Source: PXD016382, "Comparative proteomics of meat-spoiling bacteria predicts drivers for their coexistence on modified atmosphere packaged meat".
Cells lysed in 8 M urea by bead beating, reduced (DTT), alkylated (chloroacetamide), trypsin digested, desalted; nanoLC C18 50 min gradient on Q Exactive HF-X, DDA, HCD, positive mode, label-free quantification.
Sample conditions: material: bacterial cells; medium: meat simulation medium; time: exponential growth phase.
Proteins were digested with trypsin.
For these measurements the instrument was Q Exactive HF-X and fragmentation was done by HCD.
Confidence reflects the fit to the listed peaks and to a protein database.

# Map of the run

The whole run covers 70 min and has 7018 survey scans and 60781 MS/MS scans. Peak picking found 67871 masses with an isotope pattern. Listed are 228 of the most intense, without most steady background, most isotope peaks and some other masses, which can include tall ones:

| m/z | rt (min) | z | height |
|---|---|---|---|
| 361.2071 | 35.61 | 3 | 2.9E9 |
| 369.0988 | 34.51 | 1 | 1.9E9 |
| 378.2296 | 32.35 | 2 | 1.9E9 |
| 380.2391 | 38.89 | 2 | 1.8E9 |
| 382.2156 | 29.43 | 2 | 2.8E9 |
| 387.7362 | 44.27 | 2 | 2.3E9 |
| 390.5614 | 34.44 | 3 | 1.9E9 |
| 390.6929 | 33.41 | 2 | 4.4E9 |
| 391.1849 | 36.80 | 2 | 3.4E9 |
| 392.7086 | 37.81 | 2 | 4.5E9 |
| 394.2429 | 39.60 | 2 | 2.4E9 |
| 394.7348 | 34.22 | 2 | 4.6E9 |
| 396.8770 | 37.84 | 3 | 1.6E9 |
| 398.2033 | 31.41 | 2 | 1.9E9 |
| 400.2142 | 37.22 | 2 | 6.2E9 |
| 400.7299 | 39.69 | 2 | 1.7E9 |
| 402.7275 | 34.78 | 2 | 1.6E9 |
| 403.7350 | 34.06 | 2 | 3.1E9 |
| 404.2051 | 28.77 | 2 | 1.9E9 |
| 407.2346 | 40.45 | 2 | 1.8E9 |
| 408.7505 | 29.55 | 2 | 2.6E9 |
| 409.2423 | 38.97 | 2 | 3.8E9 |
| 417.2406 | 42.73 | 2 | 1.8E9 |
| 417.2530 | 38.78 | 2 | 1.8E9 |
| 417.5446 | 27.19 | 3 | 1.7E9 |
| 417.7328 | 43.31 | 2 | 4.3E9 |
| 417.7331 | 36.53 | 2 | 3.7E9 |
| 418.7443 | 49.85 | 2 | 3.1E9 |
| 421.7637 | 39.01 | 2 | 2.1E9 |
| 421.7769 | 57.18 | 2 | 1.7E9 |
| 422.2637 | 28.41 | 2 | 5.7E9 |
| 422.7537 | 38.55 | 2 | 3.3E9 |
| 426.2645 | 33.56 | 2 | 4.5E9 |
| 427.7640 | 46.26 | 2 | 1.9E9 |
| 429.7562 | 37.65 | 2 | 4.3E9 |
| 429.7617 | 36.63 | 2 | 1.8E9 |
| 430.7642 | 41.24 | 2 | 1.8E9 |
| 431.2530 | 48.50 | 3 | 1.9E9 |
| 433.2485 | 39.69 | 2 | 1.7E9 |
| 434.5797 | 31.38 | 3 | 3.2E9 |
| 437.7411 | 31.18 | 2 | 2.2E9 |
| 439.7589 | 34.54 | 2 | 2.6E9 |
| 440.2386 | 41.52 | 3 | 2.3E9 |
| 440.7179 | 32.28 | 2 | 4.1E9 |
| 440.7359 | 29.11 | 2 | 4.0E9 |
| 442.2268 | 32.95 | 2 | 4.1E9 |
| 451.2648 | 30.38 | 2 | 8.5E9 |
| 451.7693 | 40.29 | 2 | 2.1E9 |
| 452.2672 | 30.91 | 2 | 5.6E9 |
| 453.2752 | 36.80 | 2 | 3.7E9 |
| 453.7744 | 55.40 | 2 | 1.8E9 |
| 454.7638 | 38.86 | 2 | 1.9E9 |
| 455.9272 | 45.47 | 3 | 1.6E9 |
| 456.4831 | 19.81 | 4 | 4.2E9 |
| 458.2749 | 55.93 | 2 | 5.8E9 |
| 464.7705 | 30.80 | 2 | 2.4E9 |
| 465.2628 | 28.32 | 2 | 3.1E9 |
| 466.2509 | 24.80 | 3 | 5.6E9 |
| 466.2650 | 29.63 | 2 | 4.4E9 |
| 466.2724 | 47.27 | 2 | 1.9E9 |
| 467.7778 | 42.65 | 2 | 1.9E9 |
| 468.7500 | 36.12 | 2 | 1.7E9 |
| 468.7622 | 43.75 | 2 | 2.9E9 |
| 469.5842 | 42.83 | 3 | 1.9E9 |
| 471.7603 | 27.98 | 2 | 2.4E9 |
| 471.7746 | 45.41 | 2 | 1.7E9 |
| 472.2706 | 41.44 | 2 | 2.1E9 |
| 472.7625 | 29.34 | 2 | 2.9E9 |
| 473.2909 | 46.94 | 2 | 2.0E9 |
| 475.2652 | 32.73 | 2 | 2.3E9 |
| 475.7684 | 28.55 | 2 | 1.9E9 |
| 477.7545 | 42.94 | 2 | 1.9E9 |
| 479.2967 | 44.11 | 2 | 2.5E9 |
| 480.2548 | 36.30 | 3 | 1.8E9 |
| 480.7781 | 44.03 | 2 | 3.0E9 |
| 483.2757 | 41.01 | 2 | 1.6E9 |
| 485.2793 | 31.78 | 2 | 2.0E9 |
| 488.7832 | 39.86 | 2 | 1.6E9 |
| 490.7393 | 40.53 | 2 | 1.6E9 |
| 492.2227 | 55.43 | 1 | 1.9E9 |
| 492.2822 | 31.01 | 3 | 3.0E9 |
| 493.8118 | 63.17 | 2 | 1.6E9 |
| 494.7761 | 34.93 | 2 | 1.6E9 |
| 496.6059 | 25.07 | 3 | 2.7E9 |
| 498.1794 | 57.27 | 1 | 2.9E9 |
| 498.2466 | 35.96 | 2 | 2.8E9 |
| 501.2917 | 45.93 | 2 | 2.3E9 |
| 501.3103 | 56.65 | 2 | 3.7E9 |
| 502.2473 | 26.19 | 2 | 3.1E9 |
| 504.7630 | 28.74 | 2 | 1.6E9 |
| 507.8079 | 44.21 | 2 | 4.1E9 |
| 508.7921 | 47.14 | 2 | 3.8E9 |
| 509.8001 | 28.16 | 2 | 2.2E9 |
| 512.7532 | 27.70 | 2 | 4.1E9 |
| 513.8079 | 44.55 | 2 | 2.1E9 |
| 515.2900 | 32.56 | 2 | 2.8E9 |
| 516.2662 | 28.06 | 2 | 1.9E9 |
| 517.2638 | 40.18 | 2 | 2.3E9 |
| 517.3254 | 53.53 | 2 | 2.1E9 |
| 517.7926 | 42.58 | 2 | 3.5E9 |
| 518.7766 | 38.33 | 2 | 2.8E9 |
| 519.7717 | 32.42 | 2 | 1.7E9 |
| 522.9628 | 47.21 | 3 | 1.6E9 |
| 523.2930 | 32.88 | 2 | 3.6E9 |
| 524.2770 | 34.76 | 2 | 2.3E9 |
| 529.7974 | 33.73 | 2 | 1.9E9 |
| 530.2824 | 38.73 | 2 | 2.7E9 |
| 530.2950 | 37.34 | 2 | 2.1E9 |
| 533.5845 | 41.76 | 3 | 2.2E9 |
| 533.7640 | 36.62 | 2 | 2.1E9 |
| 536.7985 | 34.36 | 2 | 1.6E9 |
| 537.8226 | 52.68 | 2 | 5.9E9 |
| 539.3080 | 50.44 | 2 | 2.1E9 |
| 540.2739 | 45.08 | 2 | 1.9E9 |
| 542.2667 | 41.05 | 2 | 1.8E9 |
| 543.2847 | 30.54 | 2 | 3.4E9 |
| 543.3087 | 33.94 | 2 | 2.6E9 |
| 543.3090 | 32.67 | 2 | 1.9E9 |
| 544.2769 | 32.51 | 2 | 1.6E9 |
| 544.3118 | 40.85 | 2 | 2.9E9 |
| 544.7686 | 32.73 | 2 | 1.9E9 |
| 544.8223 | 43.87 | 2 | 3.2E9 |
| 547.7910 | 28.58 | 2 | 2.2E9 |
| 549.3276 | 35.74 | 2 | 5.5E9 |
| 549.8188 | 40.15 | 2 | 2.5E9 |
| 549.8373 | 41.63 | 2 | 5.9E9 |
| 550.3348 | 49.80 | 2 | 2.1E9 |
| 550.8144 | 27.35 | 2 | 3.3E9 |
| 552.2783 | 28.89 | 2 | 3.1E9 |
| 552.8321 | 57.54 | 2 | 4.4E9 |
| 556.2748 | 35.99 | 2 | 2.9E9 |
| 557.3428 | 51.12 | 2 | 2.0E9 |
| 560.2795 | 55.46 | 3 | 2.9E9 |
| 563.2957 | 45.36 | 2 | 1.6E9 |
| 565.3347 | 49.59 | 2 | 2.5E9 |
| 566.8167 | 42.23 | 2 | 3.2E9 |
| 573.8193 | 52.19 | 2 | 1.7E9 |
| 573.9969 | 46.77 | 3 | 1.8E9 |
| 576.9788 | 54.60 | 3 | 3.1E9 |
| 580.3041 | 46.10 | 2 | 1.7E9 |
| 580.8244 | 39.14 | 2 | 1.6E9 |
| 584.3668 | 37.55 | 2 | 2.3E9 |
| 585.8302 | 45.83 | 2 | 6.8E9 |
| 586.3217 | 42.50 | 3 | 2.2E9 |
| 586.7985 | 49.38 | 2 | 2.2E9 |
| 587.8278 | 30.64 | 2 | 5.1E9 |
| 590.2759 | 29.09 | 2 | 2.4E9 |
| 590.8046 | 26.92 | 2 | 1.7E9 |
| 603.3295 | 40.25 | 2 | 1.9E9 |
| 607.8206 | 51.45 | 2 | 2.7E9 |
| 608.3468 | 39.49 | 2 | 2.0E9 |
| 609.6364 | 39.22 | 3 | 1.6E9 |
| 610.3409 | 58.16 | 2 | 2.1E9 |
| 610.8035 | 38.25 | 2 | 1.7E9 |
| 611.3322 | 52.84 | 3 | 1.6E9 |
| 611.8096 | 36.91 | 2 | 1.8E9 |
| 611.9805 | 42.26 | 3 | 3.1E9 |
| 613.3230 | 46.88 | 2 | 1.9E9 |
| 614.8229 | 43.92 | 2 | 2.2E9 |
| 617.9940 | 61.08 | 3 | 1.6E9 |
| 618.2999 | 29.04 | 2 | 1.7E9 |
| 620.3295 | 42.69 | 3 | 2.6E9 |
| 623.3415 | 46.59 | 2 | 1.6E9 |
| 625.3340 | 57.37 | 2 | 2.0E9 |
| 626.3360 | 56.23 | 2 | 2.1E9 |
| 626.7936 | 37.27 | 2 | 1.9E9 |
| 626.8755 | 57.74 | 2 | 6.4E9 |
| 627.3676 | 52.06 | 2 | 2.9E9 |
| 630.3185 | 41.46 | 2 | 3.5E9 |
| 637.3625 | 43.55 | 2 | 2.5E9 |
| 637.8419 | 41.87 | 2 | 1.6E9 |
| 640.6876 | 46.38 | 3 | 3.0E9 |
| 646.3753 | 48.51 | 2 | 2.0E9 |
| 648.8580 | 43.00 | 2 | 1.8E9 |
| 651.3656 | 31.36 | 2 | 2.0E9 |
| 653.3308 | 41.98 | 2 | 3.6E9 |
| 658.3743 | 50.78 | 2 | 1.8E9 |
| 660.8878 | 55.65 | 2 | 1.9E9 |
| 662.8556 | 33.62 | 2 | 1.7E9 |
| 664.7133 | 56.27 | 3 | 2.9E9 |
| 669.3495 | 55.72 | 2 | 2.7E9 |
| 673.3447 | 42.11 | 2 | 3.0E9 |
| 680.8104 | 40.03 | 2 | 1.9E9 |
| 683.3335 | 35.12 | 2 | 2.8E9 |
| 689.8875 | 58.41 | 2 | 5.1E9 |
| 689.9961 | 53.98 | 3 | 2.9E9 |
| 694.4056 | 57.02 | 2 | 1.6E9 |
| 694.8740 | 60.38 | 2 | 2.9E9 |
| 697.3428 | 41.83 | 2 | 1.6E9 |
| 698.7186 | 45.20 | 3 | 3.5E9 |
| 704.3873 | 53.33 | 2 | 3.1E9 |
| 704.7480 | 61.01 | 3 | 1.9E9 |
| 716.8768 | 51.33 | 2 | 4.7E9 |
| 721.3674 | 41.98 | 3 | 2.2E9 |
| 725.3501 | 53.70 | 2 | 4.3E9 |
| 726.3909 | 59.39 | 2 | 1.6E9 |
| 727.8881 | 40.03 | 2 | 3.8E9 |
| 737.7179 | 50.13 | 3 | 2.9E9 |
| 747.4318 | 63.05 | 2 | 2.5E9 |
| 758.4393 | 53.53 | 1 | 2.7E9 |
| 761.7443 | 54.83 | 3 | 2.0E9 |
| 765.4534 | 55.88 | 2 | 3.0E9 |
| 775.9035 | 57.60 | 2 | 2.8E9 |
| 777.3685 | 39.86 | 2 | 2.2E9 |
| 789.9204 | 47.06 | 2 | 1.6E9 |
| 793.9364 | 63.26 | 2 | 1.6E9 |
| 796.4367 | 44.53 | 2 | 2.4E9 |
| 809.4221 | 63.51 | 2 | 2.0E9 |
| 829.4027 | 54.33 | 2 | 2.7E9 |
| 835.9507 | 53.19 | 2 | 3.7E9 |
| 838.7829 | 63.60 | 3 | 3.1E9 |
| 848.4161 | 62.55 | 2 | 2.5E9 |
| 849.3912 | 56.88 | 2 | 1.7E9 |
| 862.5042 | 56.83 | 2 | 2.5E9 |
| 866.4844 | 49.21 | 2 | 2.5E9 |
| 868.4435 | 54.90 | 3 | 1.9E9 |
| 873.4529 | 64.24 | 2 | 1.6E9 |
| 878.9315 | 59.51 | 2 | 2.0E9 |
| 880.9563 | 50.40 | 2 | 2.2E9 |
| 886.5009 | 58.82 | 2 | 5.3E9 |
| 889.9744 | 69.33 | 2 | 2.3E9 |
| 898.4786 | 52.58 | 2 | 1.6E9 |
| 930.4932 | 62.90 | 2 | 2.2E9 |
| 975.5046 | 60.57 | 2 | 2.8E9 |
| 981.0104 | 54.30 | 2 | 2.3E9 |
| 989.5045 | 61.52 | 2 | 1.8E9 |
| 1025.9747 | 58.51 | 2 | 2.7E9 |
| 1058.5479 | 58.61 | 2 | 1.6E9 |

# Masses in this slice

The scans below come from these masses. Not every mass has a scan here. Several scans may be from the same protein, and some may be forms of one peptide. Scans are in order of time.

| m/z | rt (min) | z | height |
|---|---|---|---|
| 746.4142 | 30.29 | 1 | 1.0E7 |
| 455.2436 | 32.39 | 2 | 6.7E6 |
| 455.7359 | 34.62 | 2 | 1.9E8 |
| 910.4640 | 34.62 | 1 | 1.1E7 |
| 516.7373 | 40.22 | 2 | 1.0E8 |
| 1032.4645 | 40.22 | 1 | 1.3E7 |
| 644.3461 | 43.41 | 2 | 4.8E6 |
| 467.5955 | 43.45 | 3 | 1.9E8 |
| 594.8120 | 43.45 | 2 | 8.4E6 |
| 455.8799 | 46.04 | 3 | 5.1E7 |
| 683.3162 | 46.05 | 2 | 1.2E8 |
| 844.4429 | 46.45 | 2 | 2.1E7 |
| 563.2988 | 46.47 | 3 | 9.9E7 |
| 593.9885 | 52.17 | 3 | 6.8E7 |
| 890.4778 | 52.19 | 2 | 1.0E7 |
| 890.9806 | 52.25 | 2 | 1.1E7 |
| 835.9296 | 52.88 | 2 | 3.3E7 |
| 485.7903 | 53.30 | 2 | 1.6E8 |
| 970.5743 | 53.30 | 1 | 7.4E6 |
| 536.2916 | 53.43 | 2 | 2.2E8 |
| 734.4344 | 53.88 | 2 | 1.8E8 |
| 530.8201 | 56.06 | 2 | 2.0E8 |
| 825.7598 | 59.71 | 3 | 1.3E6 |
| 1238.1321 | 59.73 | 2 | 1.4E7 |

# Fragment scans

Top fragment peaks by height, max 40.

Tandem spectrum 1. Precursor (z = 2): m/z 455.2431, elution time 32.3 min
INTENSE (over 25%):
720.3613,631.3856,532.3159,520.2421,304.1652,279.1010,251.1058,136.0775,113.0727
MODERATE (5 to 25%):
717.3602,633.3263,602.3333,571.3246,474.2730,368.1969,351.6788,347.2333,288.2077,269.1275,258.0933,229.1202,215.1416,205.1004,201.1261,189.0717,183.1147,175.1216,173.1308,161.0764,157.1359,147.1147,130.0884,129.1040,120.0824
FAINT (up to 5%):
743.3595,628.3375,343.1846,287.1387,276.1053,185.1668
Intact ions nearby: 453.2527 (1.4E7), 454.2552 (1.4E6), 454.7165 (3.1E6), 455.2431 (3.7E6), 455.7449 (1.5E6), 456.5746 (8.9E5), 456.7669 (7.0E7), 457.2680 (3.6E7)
Suggested sequence: N[+0.9840]YVGQTVK [0.95]
Matched peaks: 251.1058: a2; 631.3856: y6; 532.3159: y5; 136.0775: Imm-Y; 279.1010: b2; 129.1040: y1-H2O; 173.1308: TV-CO internal; 147.1147: y1; 201.1261: TV internal; 347.2333: y3; 130.0884: y1-NH3; 183.1147: TV-H2O internal; 269.1275: GQT-H2O internal; 287.1387: GQT internal

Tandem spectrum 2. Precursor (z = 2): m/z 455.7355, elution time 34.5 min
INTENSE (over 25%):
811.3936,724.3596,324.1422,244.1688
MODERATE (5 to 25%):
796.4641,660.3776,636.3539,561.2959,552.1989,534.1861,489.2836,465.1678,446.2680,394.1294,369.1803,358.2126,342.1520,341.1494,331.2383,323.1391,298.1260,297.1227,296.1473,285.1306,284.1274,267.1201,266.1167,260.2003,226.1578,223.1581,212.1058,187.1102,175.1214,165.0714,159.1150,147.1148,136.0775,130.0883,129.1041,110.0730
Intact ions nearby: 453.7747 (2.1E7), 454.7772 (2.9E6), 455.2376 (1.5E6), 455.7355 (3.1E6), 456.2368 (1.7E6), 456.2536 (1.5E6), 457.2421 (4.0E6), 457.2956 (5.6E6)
Suggested sequence: VSYDDAIK [0.99]
Matched peaks: 811.3936: y7; 724.3596: y6; 159.1150: a2; 136.0775: Imm-Y; 129.1041: y1-H2O; 187.1102: b2; 147.1148: y1; 561.2959: y5; 446.2680: y4; 465.1678: YDDA internal; 331.2383: y3; 260.2003: y2; 130.0883: y1-NH3; 394.1294: YDD internal

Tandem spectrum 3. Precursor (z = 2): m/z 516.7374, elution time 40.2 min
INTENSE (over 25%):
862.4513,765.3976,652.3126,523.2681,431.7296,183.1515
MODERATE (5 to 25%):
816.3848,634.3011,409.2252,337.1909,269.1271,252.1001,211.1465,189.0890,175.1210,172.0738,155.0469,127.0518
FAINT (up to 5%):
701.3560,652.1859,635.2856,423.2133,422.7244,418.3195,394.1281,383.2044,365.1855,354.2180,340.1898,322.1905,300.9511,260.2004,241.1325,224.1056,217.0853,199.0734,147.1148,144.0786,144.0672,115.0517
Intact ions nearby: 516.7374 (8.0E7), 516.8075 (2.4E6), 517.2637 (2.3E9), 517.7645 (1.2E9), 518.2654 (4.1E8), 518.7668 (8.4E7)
Suggested sequence: DTDYDYLK [0.90]
Matched peaks: 189.0890: a2; 816.3848: y6; 701.3560: y5; 199.0734: b2-H2O; 147.1148: y1; 260.2004: y2; 217.0853: b2
Further peaks fit a co-eluting peptide: GNPIENSFR, 2+, precursor 517.26. Ions: 172.0738: b2; 175.1210: y1; 269.1271: b3; 322.1905: y2; 409.2252: y3; 523.2681: y4; 652.3126: y5; 765.3976: y6; 862.4513: y7

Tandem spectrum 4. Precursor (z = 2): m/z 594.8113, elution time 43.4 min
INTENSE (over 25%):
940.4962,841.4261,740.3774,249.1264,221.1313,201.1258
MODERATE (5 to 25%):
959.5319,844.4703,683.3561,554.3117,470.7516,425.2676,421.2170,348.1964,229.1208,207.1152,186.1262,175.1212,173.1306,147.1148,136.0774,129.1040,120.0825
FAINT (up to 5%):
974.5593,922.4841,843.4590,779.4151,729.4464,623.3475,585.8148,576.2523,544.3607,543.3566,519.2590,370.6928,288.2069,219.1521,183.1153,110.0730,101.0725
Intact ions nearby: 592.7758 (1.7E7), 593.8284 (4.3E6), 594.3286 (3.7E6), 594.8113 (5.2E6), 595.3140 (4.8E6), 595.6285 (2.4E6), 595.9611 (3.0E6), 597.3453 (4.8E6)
Suggested sequence: TFVTGEEHIR [0.99]
Matched peaks: 221.1313: a2; 841.4261: y7; 249.1264: b2; 940.4962: y8; 740.3774: y6; 201.1258: VT internal; 120.0825: Imm-F; 421.2170: y7++; 470.7516: y8++; 554.3117: y4; 175.1212: y1; 348.1964: b3; 425.2676: y3; 683.3561: y5; 173.1306: VT-CO internal; 183.1153: VT-H2O internal; 110.0730: Imm-H; 288.2069: y2; 370.6928: y6++; 922.4841: y8-H2O

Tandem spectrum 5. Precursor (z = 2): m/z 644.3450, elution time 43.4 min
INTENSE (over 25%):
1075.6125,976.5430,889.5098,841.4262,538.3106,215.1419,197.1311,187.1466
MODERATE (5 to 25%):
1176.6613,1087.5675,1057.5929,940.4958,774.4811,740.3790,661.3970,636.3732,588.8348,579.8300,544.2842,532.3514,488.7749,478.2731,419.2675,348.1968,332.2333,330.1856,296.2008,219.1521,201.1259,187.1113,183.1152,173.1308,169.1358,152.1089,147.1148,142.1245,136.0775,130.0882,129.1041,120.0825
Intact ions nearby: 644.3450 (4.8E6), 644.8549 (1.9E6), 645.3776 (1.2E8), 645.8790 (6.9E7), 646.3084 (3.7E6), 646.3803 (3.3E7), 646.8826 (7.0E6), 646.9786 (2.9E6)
Against scan 4, this peptide measures about 99.07 Da heavier. Shared peaks include that scan's y6, y7 and y8. Moved by the same mass: that scan's b2 to 348.1968 (b3 here).
Suggested sequence: VTFVTGEEHIR [0.85]
Matched peaks: 841.4262: y7; 173.1308: a2; 201.1259: b2; 120.0825: Imm-F; 740.3790: y6; 330.1856: b3-H2O; 940.4958: y8; 1087.5675: y9; 183.1152: b2-H2O; 348.1968: b3; 544.2842: y9++

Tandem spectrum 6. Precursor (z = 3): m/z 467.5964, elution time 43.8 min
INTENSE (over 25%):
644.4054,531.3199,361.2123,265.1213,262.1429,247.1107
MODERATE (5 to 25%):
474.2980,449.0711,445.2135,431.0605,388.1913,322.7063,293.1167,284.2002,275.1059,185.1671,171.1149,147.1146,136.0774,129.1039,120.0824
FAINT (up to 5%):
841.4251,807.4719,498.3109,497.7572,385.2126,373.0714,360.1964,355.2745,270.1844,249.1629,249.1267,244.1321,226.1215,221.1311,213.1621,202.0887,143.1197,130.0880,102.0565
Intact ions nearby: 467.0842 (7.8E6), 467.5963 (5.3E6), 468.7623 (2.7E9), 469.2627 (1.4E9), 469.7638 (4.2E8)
Suggested sequence: LVTFVTGEEHIR [0.55]
Matched peaks: 120.0824: Imm-F; 185.1671: a2; 841.4251: y7; 102.0565: Imm-E; 213.1621: b2

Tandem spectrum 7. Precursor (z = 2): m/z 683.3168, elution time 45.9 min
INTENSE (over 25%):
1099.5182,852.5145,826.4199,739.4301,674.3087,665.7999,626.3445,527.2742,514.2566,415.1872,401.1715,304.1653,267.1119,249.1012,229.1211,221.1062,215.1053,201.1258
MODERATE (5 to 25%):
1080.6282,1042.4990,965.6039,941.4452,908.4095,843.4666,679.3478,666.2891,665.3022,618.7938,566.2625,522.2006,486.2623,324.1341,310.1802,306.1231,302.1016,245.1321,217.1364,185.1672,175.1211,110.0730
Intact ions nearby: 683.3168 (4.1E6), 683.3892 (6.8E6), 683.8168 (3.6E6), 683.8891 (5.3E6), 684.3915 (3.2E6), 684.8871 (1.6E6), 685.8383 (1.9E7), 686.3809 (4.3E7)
Suggested sequence: EHGTDFLFDER [0.99]
Matched peaks: 304.1653: y2; 1099.5182: y9; 249.1012: b2-H2O; 267.1119: b2; 674.3087: precursor-H2O++; 826.4199: y6; 175.1211: y1; 618.7938: y10++; 522.2006: b5-H2O; 110.0730: Imm-H; 941.4452: y7; 566.2625: y4; 1042.4990: y8; 679.3478: y5; 306.1231: b3-H2O; 324.1341: b3
Further peaks fit a co-eluting peptide: VDADLIIVGAHSR, 2+, precursor 683.39. Ions: 215.1053: b2; 401.1715: b4; 514.2566: b5; 527.2742: y5; 626.3445: y6; 739.4301: y7; 852.5145: y8; 965.6039: y9; 1080.6282: y10

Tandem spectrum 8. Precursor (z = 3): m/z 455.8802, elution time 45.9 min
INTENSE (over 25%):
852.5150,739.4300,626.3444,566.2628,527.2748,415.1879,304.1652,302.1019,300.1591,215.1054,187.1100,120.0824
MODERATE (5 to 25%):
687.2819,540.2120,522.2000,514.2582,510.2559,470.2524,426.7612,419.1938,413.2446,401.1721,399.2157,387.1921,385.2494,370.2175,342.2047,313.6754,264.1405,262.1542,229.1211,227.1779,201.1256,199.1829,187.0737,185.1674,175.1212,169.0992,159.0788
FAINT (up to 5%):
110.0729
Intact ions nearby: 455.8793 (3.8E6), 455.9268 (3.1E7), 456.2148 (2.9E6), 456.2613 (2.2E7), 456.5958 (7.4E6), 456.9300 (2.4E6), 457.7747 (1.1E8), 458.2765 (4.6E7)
Same neutral mass as scan 7, at another charge and at about the same time. The peaks in common include scan 7's y1, y2 and y4.
Suggested sequence: EHGTDFLFDER [0.99]
Matched peaks: 304.1652: y2; 120.0824: Imm-F; 566.2628: y4; 687.2819: b6; 419.1938: y3; 175.1212: y1; 522.2000: b5-H2O; 540.2120: b5; 110.0729: Imm-H
Further peaks fit a co-eluting peptide: VDADLIIVGAHSR, 3+, precursor 455.93. Ions: 215.1054: b2; 262.1542: y2; 399.2157: y3; 401.1721: b4; 470.2524: y4; 514.2582: b5; 527.2748: y5; 626.3444: y6; 739.4300: y7; 852.5150: y8

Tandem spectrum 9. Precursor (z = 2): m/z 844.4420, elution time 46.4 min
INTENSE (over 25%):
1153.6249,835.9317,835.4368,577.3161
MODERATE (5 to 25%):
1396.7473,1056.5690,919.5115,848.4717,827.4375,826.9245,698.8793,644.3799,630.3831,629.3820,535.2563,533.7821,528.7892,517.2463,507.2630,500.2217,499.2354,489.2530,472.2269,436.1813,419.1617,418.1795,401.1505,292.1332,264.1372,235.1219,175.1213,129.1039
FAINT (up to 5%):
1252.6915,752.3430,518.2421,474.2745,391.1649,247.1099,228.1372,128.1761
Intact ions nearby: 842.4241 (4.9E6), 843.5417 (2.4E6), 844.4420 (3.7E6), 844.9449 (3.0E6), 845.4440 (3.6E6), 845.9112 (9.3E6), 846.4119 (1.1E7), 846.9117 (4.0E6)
Suggested sequence: QYGSVPHAGFGLGLER [0.99]
Matched peaks: 1153.6249: y11; 835.9317: precursor-NH3++; 835.4368: precursor-H2O++; 577.3161: y11++; 919.5115: y9; 848.4717: y8; 517.2463: b5-H2O; 175.1213: y1; 418.1795: b4-H2O; 264.1372: a2; 235.1219: PH internal; 292.1332: b2; 419.1617: b4-NH3; 698.8793: y14++; 528.7892: y10++; 1396.7473: y14; 1056.5690: y10; 535.2563: b5; 644.3799: y6; 507.2630: a5; 474.2745: y4; 1252.6915: y12; 752.3430: b7-NH3; 228.1372: GLG internal

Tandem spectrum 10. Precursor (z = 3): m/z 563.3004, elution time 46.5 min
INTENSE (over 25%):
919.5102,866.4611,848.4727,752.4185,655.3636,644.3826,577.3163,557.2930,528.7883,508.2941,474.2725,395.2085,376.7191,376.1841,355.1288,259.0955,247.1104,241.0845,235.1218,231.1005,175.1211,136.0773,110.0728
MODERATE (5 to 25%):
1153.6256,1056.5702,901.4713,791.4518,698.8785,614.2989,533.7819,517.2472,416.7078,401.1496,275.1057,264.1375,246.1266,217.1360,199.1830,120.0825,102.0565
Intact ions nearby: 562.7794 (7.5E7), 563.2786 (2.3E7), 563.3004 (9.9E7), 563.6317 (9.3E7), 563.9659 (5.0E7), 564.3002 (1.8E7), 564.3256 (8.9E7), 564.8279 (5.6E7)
The same neutral mass as scan 9, in a different charge state and at about the same time. The peaks in common include that scan's y6, y8, y9, y10, y10++, y11, y11++ and y14++.
Suggested sequence: QYGSVPHAGFGLGLER [0.90]
Matched peaks: 577.3163: y11++; 919.5102: y9; 848.4727: y8; 235.1218: PH internal; 557.2930: precursor-H2O+++; 528.7883: y10++; 376.1841: b7-H2O++; 474.2725: y4; 110.0728: Imm-H; 175.1211: y1; 136.0773: Imm-Y; 644.3826: y6; 517.2472: b5-H2O; 698.8785: y14++; 275.1057: b2-NH3; 264.1375: a2; 120.0825: Imm-F; 1153.6256: y11; 102.0565: Imm-E; 614.2989: b6-H2O; 1056.5702: y10; 791.4518: y7
Further peaks fit a co-eluting peptide: EENPFLGYR, 2+, precursor 562.78. Ions: 259.0955: b2; 395.2085: y3; 508.2941: y4; 655.3636: y5; 752.4185: y6; 866.4611: y7

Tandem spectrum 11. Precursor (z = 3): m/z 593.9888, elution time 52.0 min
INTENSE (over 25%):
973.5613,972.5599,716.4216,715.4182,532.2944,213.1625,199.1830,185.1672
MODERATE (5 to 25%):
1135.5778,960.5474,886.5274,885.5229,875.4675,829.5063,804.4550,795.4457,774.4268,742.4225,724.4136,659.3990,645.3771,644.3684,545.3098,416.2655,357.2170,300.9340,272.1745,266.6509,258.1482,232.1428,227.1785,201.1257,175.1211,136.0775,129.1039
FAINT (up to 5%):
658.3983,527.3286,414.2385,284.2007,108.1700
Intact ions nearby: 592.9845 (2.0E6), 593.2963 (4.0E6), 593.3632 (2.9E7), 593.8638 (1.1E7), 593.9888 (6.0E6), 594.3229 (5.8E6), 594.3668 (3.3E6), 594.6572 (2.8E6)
Suggested sequence: DKGLLQSYTELPYPR [0.99]
Matched peaks: 532.2944: y4; 136.0775: Imm-Y; 645.3771: y5; 266.6509: y4++; 875.4675: y7; 774.4268: y6; 724.4136: b7-H2O; 272.1745: y2; 175.1211: y1; 1135.5778: b10; 742.4225: b7; 284.2007: GLL internal; 527.3286: b5; 414.2385: b4
Further peaks fit a co-eluting peptide: VISGLGLEAIGR, 2+, precursor 592.86. Ions: 213.1625: b2; 232.1428: y2; 357.2170: b4; 416.2655: y4; 545.3098: y5; 658.3983: y6; 715.4182: y7; 885.5229: y9; 972.5599: y10

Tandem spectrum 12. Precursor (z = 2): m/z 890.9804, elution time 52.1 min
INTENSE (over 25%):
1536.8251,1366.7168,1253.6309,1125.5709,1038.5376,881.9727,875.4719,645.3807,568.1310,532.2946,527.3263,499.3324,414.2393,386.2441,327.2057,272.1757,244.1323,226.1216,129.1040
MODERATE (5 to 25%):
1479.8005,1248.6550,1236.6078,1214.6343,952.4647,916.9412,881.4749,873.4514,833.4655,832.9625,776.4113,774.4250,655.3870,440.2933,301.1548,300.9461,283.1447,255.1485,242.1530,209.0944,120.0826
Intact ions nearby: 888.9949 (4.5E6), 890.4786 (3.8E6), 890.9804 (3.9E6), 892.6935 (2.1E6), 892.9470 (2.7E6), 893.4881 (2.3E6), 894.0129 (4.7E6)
Suggested sequence: DKGLLQSYTELPYPR via the M+1 peak [0.99]
Matched peaks: 1125.5709: y9; 1253.6309: y10; 532.2946: y4; 1366.7168: y11; 645.3807: y5; 226.1216: b2-H2O; 1038.5376: y8; 875.4719: y7; 414.2393: b4; 1536.8251: y13; 881.9727: precursor-NH3++; 527.3263: b5; 386.2441: a4; 244.1323: b2; 272.1757: y2; 499.3324: a5; 833.4655: y14++ iso1; 301.1548: b3; 655.3870: b6; 881.4749: precursor-H2O++; 283.1447: b3-H2O; 832.9625: y14++; 774.4250: y6; 1236.6078: y10-NH3; 242.1530: LQ internal; 255.1485: y2-NH3; 1248.6550: b11; 1479.8005: y12

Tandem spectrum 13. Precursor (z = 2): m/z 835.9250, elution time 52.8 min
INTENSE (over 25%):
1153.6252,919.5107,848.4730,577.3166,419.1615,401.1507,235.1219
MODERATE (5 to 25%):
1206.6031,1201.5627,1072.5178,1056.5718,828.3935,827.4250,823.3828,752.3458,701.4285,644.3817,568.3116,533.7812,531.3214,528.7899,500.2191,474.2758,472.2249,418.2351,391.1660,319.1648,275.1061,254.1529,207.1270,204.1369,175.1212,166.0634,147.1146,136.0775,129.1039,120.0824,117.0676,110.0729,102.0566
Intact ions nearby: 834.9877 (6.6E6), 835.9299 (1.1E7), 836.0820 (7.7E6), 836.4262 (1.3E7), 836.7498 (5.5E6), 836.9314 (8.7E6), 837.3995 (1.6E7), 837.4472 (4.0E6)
Relative to scan 9, this peptide measures about 17.03 Da lighter. Recurring here: scan 9's y4, y6, y8, y9, y10, y10++, y11 and y11++. Moved by the same mass: that scan's b2 to 275.1061.
Suggested sequence: [-17.0265]-QYGSVPHAGFGLGLER [0.99]
Matched peaks: 577.3166: y11++; 1153.6252: y11; 919.5107: y9; 401.1507: b4-H2O; 848.4730: y8; 235.1219: PH internal; 419.1615: b4; 528.7899: y10++; 175.1212: y1; 207.1270: PH-CO internal; 391.1660: a4; 752.3458: b7; 644.3817: y6; 500.2191: b5-H2O; 1056.5718: y10; 136.0775: Imm-Y; 120.0824: Imm-F; 823.3828: b8; 568.3116: y11-H2O++; 474.2758: y4; 102.0566: Imm-E; 275.1061: b2; 110.0729: Imm-H

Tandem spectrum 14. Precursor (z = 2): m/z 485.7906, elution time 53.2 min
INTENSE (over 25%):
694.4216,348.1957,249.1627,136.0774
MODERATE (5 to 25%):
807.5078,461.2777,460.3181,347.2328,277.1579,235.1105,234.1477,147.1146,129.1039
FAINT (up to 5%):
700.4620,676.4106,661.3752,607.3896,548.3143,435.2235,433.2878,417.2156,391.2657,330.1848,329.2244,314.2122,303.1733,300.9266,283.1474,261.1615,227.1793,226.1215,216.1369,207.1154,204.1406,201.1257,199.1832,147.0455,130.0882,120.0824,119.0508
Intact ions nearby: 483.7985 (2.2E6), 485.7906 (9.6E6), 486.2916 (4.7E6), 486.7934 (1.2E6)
Suggested sequence: YISFLISK [0.99]
Matched peaks: 136.0774: Imm-Y; 249.1627: a2; 694.4216: y6; 348.1957: ISF internal; 234.1477: y2; 235.1105: SF internal; 347.2328: y3; 277.1579: b2; 807.5078: y7; 460.3181: y4; 461.2777: ISFL internal; 129.1039: y1-H2O; 147.1146: y1; 607.3896: y5; 207.1154: SF-CO internal; 216.1369: y2-H2O; 120.0824: Imm-F; 201.1257: IS internal; 261.1615: FL internal; 330.1848: ISF-H2O internal; 130.0882: y1-NH3; 676.4106: y6-H2O; 199.1832: LI-CO internal; 314.2122: LIS internal; 329.2244: y3-H2O; 227.1793: LI internal

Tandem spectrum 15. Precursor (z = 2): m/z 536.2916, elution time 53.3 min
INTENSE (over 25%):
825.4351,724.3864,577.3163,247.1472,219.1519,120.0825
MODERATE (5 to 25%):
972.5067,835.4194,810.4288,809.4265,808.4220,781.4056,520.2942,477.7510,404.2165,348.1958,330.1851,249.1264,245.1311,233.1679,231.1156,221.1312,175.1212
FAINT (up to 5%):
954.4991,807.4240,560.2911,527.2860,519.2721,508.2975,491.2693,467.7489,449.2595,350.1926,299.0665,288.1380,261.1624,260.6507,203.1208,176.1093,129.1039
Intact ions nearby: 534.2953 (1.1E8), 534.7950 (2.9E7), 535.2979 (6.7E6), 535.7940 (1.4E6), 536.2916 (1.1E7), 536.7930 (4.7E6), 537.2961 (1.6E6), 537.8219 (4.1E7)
Suggested sequence: VFTFGPTFR [0.99]
Matched peaks: 120.0825: Imm-F; 825.4351: y7; 219.1519: a2; 577.3163: y5; 724.3864: y6; 247.1472: b2; 520.2942: y4; 221.1312: FT-CO internal; 477.7510: y8-H2O++; 972.5067: y8; 249.1264: FT internal; 330.1851: b3-H2O; 348.1958: b3; 175.1212: y1; 404.2165: y7-H2O++; 231.1156: FT-H2O internal; 954.4991: y8-H2O; 260.6507: y4++; 560.2911: y5-NH3; 527.2860: precursor-H2O++; 807.4240: y7-H2O

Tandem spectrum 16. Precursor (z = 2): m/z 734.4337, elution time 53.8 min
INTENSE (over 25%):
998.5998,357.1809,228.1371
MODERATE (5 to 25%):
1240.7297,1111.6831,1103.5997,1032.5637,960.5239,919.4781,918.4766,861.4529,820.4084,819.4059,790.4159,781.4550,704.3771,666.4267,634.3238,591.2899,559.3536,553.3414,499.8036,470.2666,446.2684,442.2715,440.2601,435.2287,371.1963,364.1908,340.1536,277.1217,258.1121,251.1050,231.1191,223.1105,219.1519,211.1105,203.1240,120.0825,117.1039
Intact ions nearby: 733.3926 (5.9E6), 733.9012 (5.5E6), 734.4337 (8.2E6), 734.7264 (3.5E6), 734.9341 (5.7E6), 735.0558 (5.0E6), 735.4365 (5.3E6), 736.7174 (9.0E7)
Suggested sequence: VQEIPTIQIIDAK [0.99]
Matched peaks: 998.5998: y9; 357.1809: b3; 228.1371: b2; 1240.7297: y11; 211.1105: b2-NH3; 553.3414: PTIQI internal; 258.1121: QE internal; 1111.6831: y10; 781.4550: b7; 470.2666: b4; 371.1963: QEI internal; 442.2715: y8-H2O++; 666.4267: PTIQII internal; 340.1536: b3-NH3; 446.2684: y4; 499.8036: y9++; 559.3536: y5
Further peaks fit a co-eluting peptide: SYLAIVDLGSNSAR, 2+, precursor 733.40. Ions: 251.1050: b2; 364.1908: b3; 435.2287: b4; 591.2899: y6; 704.3771: y7; 819.4059: y8; 918.4766: y9

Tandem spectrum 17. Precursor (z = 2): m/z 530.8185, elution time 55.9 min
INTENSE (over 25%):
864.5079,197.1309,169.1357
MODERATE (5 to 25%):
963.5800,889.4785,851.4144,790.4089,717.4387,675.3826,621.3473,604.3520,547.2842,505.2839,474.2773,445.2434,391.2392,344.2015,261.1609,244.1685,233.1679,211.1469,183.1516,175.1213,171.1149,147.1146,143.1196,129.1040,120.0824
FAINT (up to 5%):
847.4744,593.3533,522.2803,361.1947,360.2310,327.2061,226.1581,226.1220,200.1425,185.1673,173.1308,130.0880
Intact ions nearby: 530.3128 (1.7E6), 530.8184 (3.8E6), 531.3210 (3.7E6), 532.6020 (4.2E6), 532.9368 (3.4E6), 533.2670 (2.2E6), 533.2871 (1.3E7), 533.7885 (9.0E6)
Suggested sequence: PVFIVNFPK [0.99]
Matched peaks: 169.1357: a2; 864.5079: y7; 197.1309: b2; 244.1685: y2; 604.3520: y5; 129.1040: y1-H2O; 717.4387: y6; 344.2015: b3; 120.0824: Imm-F; 963.5800: y8; 505.2839: y4; 391.2392: y3; 261.1609: FI internal; 474.2773: FIVN internal; 147.1146: y1; 233.1679: FI-CO internal; 327.2061: IVN internal; 361.1947: VNF internal; 226.1581: y2-H2O; 847.4744: y7-NH3; 360.2310: VFI internal; 130.0880: y1-NH3

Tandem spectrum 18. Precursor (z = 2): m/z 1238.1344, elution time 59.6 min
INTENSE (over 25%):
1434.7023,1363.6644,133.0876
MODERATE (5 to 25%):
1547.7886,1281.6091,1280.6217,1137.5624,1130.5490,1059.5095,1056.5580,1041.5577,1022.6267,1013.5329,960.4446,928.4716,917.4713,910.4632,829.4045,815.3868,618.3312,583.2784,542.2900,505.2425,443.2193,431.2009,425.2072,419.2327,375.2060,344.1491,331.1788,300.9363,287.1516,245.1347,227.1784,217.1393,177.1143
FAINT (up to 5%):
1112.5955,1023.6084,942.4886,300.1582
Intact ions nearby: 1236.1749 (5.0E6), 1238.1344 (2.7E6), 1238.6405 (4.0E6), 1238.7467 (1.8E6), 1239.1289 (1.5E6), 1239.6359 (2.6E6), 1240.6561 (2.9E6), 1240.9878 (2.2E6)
Suggested sequence: EDVVVSADLLAPEGYGEIIGGSER [0.90]
Matched peaks: 1363.6644: y13; 1434.7023: y14; 443.2193: b4; 344.1491: b3; 1547.7886: y15; 505.2425: y5; 815.3868: b8; 928.4716: b9; 542.2900: b5; 917.4713: y9; 1041.5577: b10; 1137.5624: y11; 910.4632: b9-H2O; 618.3312: y6; 425.2072: b4-H2O; 227.1784: LL internal; 300.1582: ADL internal; 1112.5955: b11

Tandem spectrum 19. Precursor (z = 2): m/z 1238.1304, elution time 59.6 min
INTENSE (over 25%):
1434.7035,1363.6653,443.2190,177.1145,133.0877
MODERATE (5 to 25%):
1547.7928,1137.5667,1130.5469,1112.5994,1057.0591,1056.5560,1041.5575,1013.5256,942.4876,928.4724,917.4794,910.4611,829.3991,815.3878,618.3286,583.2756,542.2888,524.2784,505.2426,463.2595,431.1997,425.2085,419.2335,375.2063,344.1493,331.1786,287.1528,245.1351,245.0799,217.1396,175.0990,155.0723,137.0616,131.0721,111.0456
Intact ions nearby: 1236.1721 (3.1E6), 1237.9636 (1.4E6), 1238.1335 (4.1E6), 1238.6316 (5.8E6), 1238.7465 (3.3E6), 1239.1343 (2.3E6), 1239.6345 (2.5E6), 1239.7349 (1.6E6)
The same precursor as scan 18 and at about the same time. Shared peaks include scan 18's b11, y5, y6, y9, y11, y13, y14 and y15.
Suggested sequence: EDVVVSADLLAPEGYGEIIGGSER [0.99]
Matched peaks: 1363.6653: y13; 1434.7035: y14; 443.2190: b4; 344.1493: b3; 505.2426: y5; 1547.7928: y15; 542.2888: b5; 815.3878: b8; 928.4724: b9; 1137.5667: y11; 618.3286: y6; 917.4794: y9; 1041.5575: b10; 524.2784: b5-H2O; 910.4611: b9-H2O; 425.2085: b4-H2O; 1112.5994: b11; 245.0799: b2

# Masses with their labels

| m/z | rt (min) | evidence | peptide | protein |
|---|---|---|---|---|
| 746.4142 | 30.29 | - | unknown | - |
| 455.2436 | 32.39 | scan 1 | N[+0.9840]YVGQTVK | asnS |
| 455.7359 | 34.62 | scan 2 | VSYDDAIK | asnS |
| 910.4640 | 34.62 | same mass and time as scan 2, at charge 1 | VSYDDAIK | asnS |
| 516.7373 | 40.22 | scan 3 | DTDYDYLK | asnS |
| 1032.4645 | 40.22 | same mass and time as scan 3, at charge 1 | DTDYDYLK | asnS |
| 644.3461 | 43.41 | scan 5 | VTFVTGEEHIR | asnS |
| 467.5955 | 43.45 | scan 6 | LVTFVTGEEHIR (uncertain) | asnS, if the peptide is right |
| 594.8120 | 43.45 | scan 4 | TFVTGEEHIR | asnS |
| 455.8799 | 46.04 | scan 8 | EHGTDFLFDER | asnS |
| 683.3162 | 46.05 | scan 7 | EHGTDFLFDER | asnS |
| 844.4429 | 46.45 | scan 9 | QYGSVPHAGFGLGLER | asnS |
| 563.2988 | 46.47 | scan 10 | QYGSVPHAGFGLGLER | asnS |
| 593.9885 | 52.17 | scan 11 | DKGLLQSYTELPYPR | asnS |
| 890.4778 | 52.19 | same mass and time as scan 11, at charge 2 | DKGLLQSYTELPYPR | asnS |
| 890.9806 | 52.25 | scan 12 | DKGLLQSYTELPYPR via the M+1 peak | asnS |
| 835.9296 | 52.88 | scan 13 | [-17.0265]-QYGSVPHAGFGLGLER | asnS |
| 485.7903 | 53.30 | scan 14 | YISFLISK | asnS |
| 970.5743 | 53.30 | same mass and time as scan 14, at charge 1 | YISFLISK | asnS |
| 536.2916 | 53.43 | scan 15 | VFTFGPTFR | asnS |
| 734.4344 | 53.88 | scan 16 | VQEIPTIQIIDAK | asnS |
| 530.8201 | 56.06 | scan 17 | PVFIVNFPK | asnS |
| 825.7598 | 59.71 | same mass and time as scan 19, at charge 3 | EDVVVSADLLAPEGYGEIIGGSER | asnS |
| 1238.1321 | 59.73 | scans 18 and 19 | EDVVVSADLLAPEGYGEIIGGSER | asnS |

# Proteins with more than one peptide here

- Scans 1, 2, 3, 4, 5, 7, 8, 9, 10, 11, 12, 13, 14, 15, 16, 17, 18 and 19: 13 peptides of Asparagine--tRNA ligase (asnS, A0AB35G0Q0). These scans cover residues 2-22, 112-122, 203-211, 246-253, 268-290, 320-328, 342-373, 394-409 and 411-421 of its 435 residues. Scan 6 may belong here too.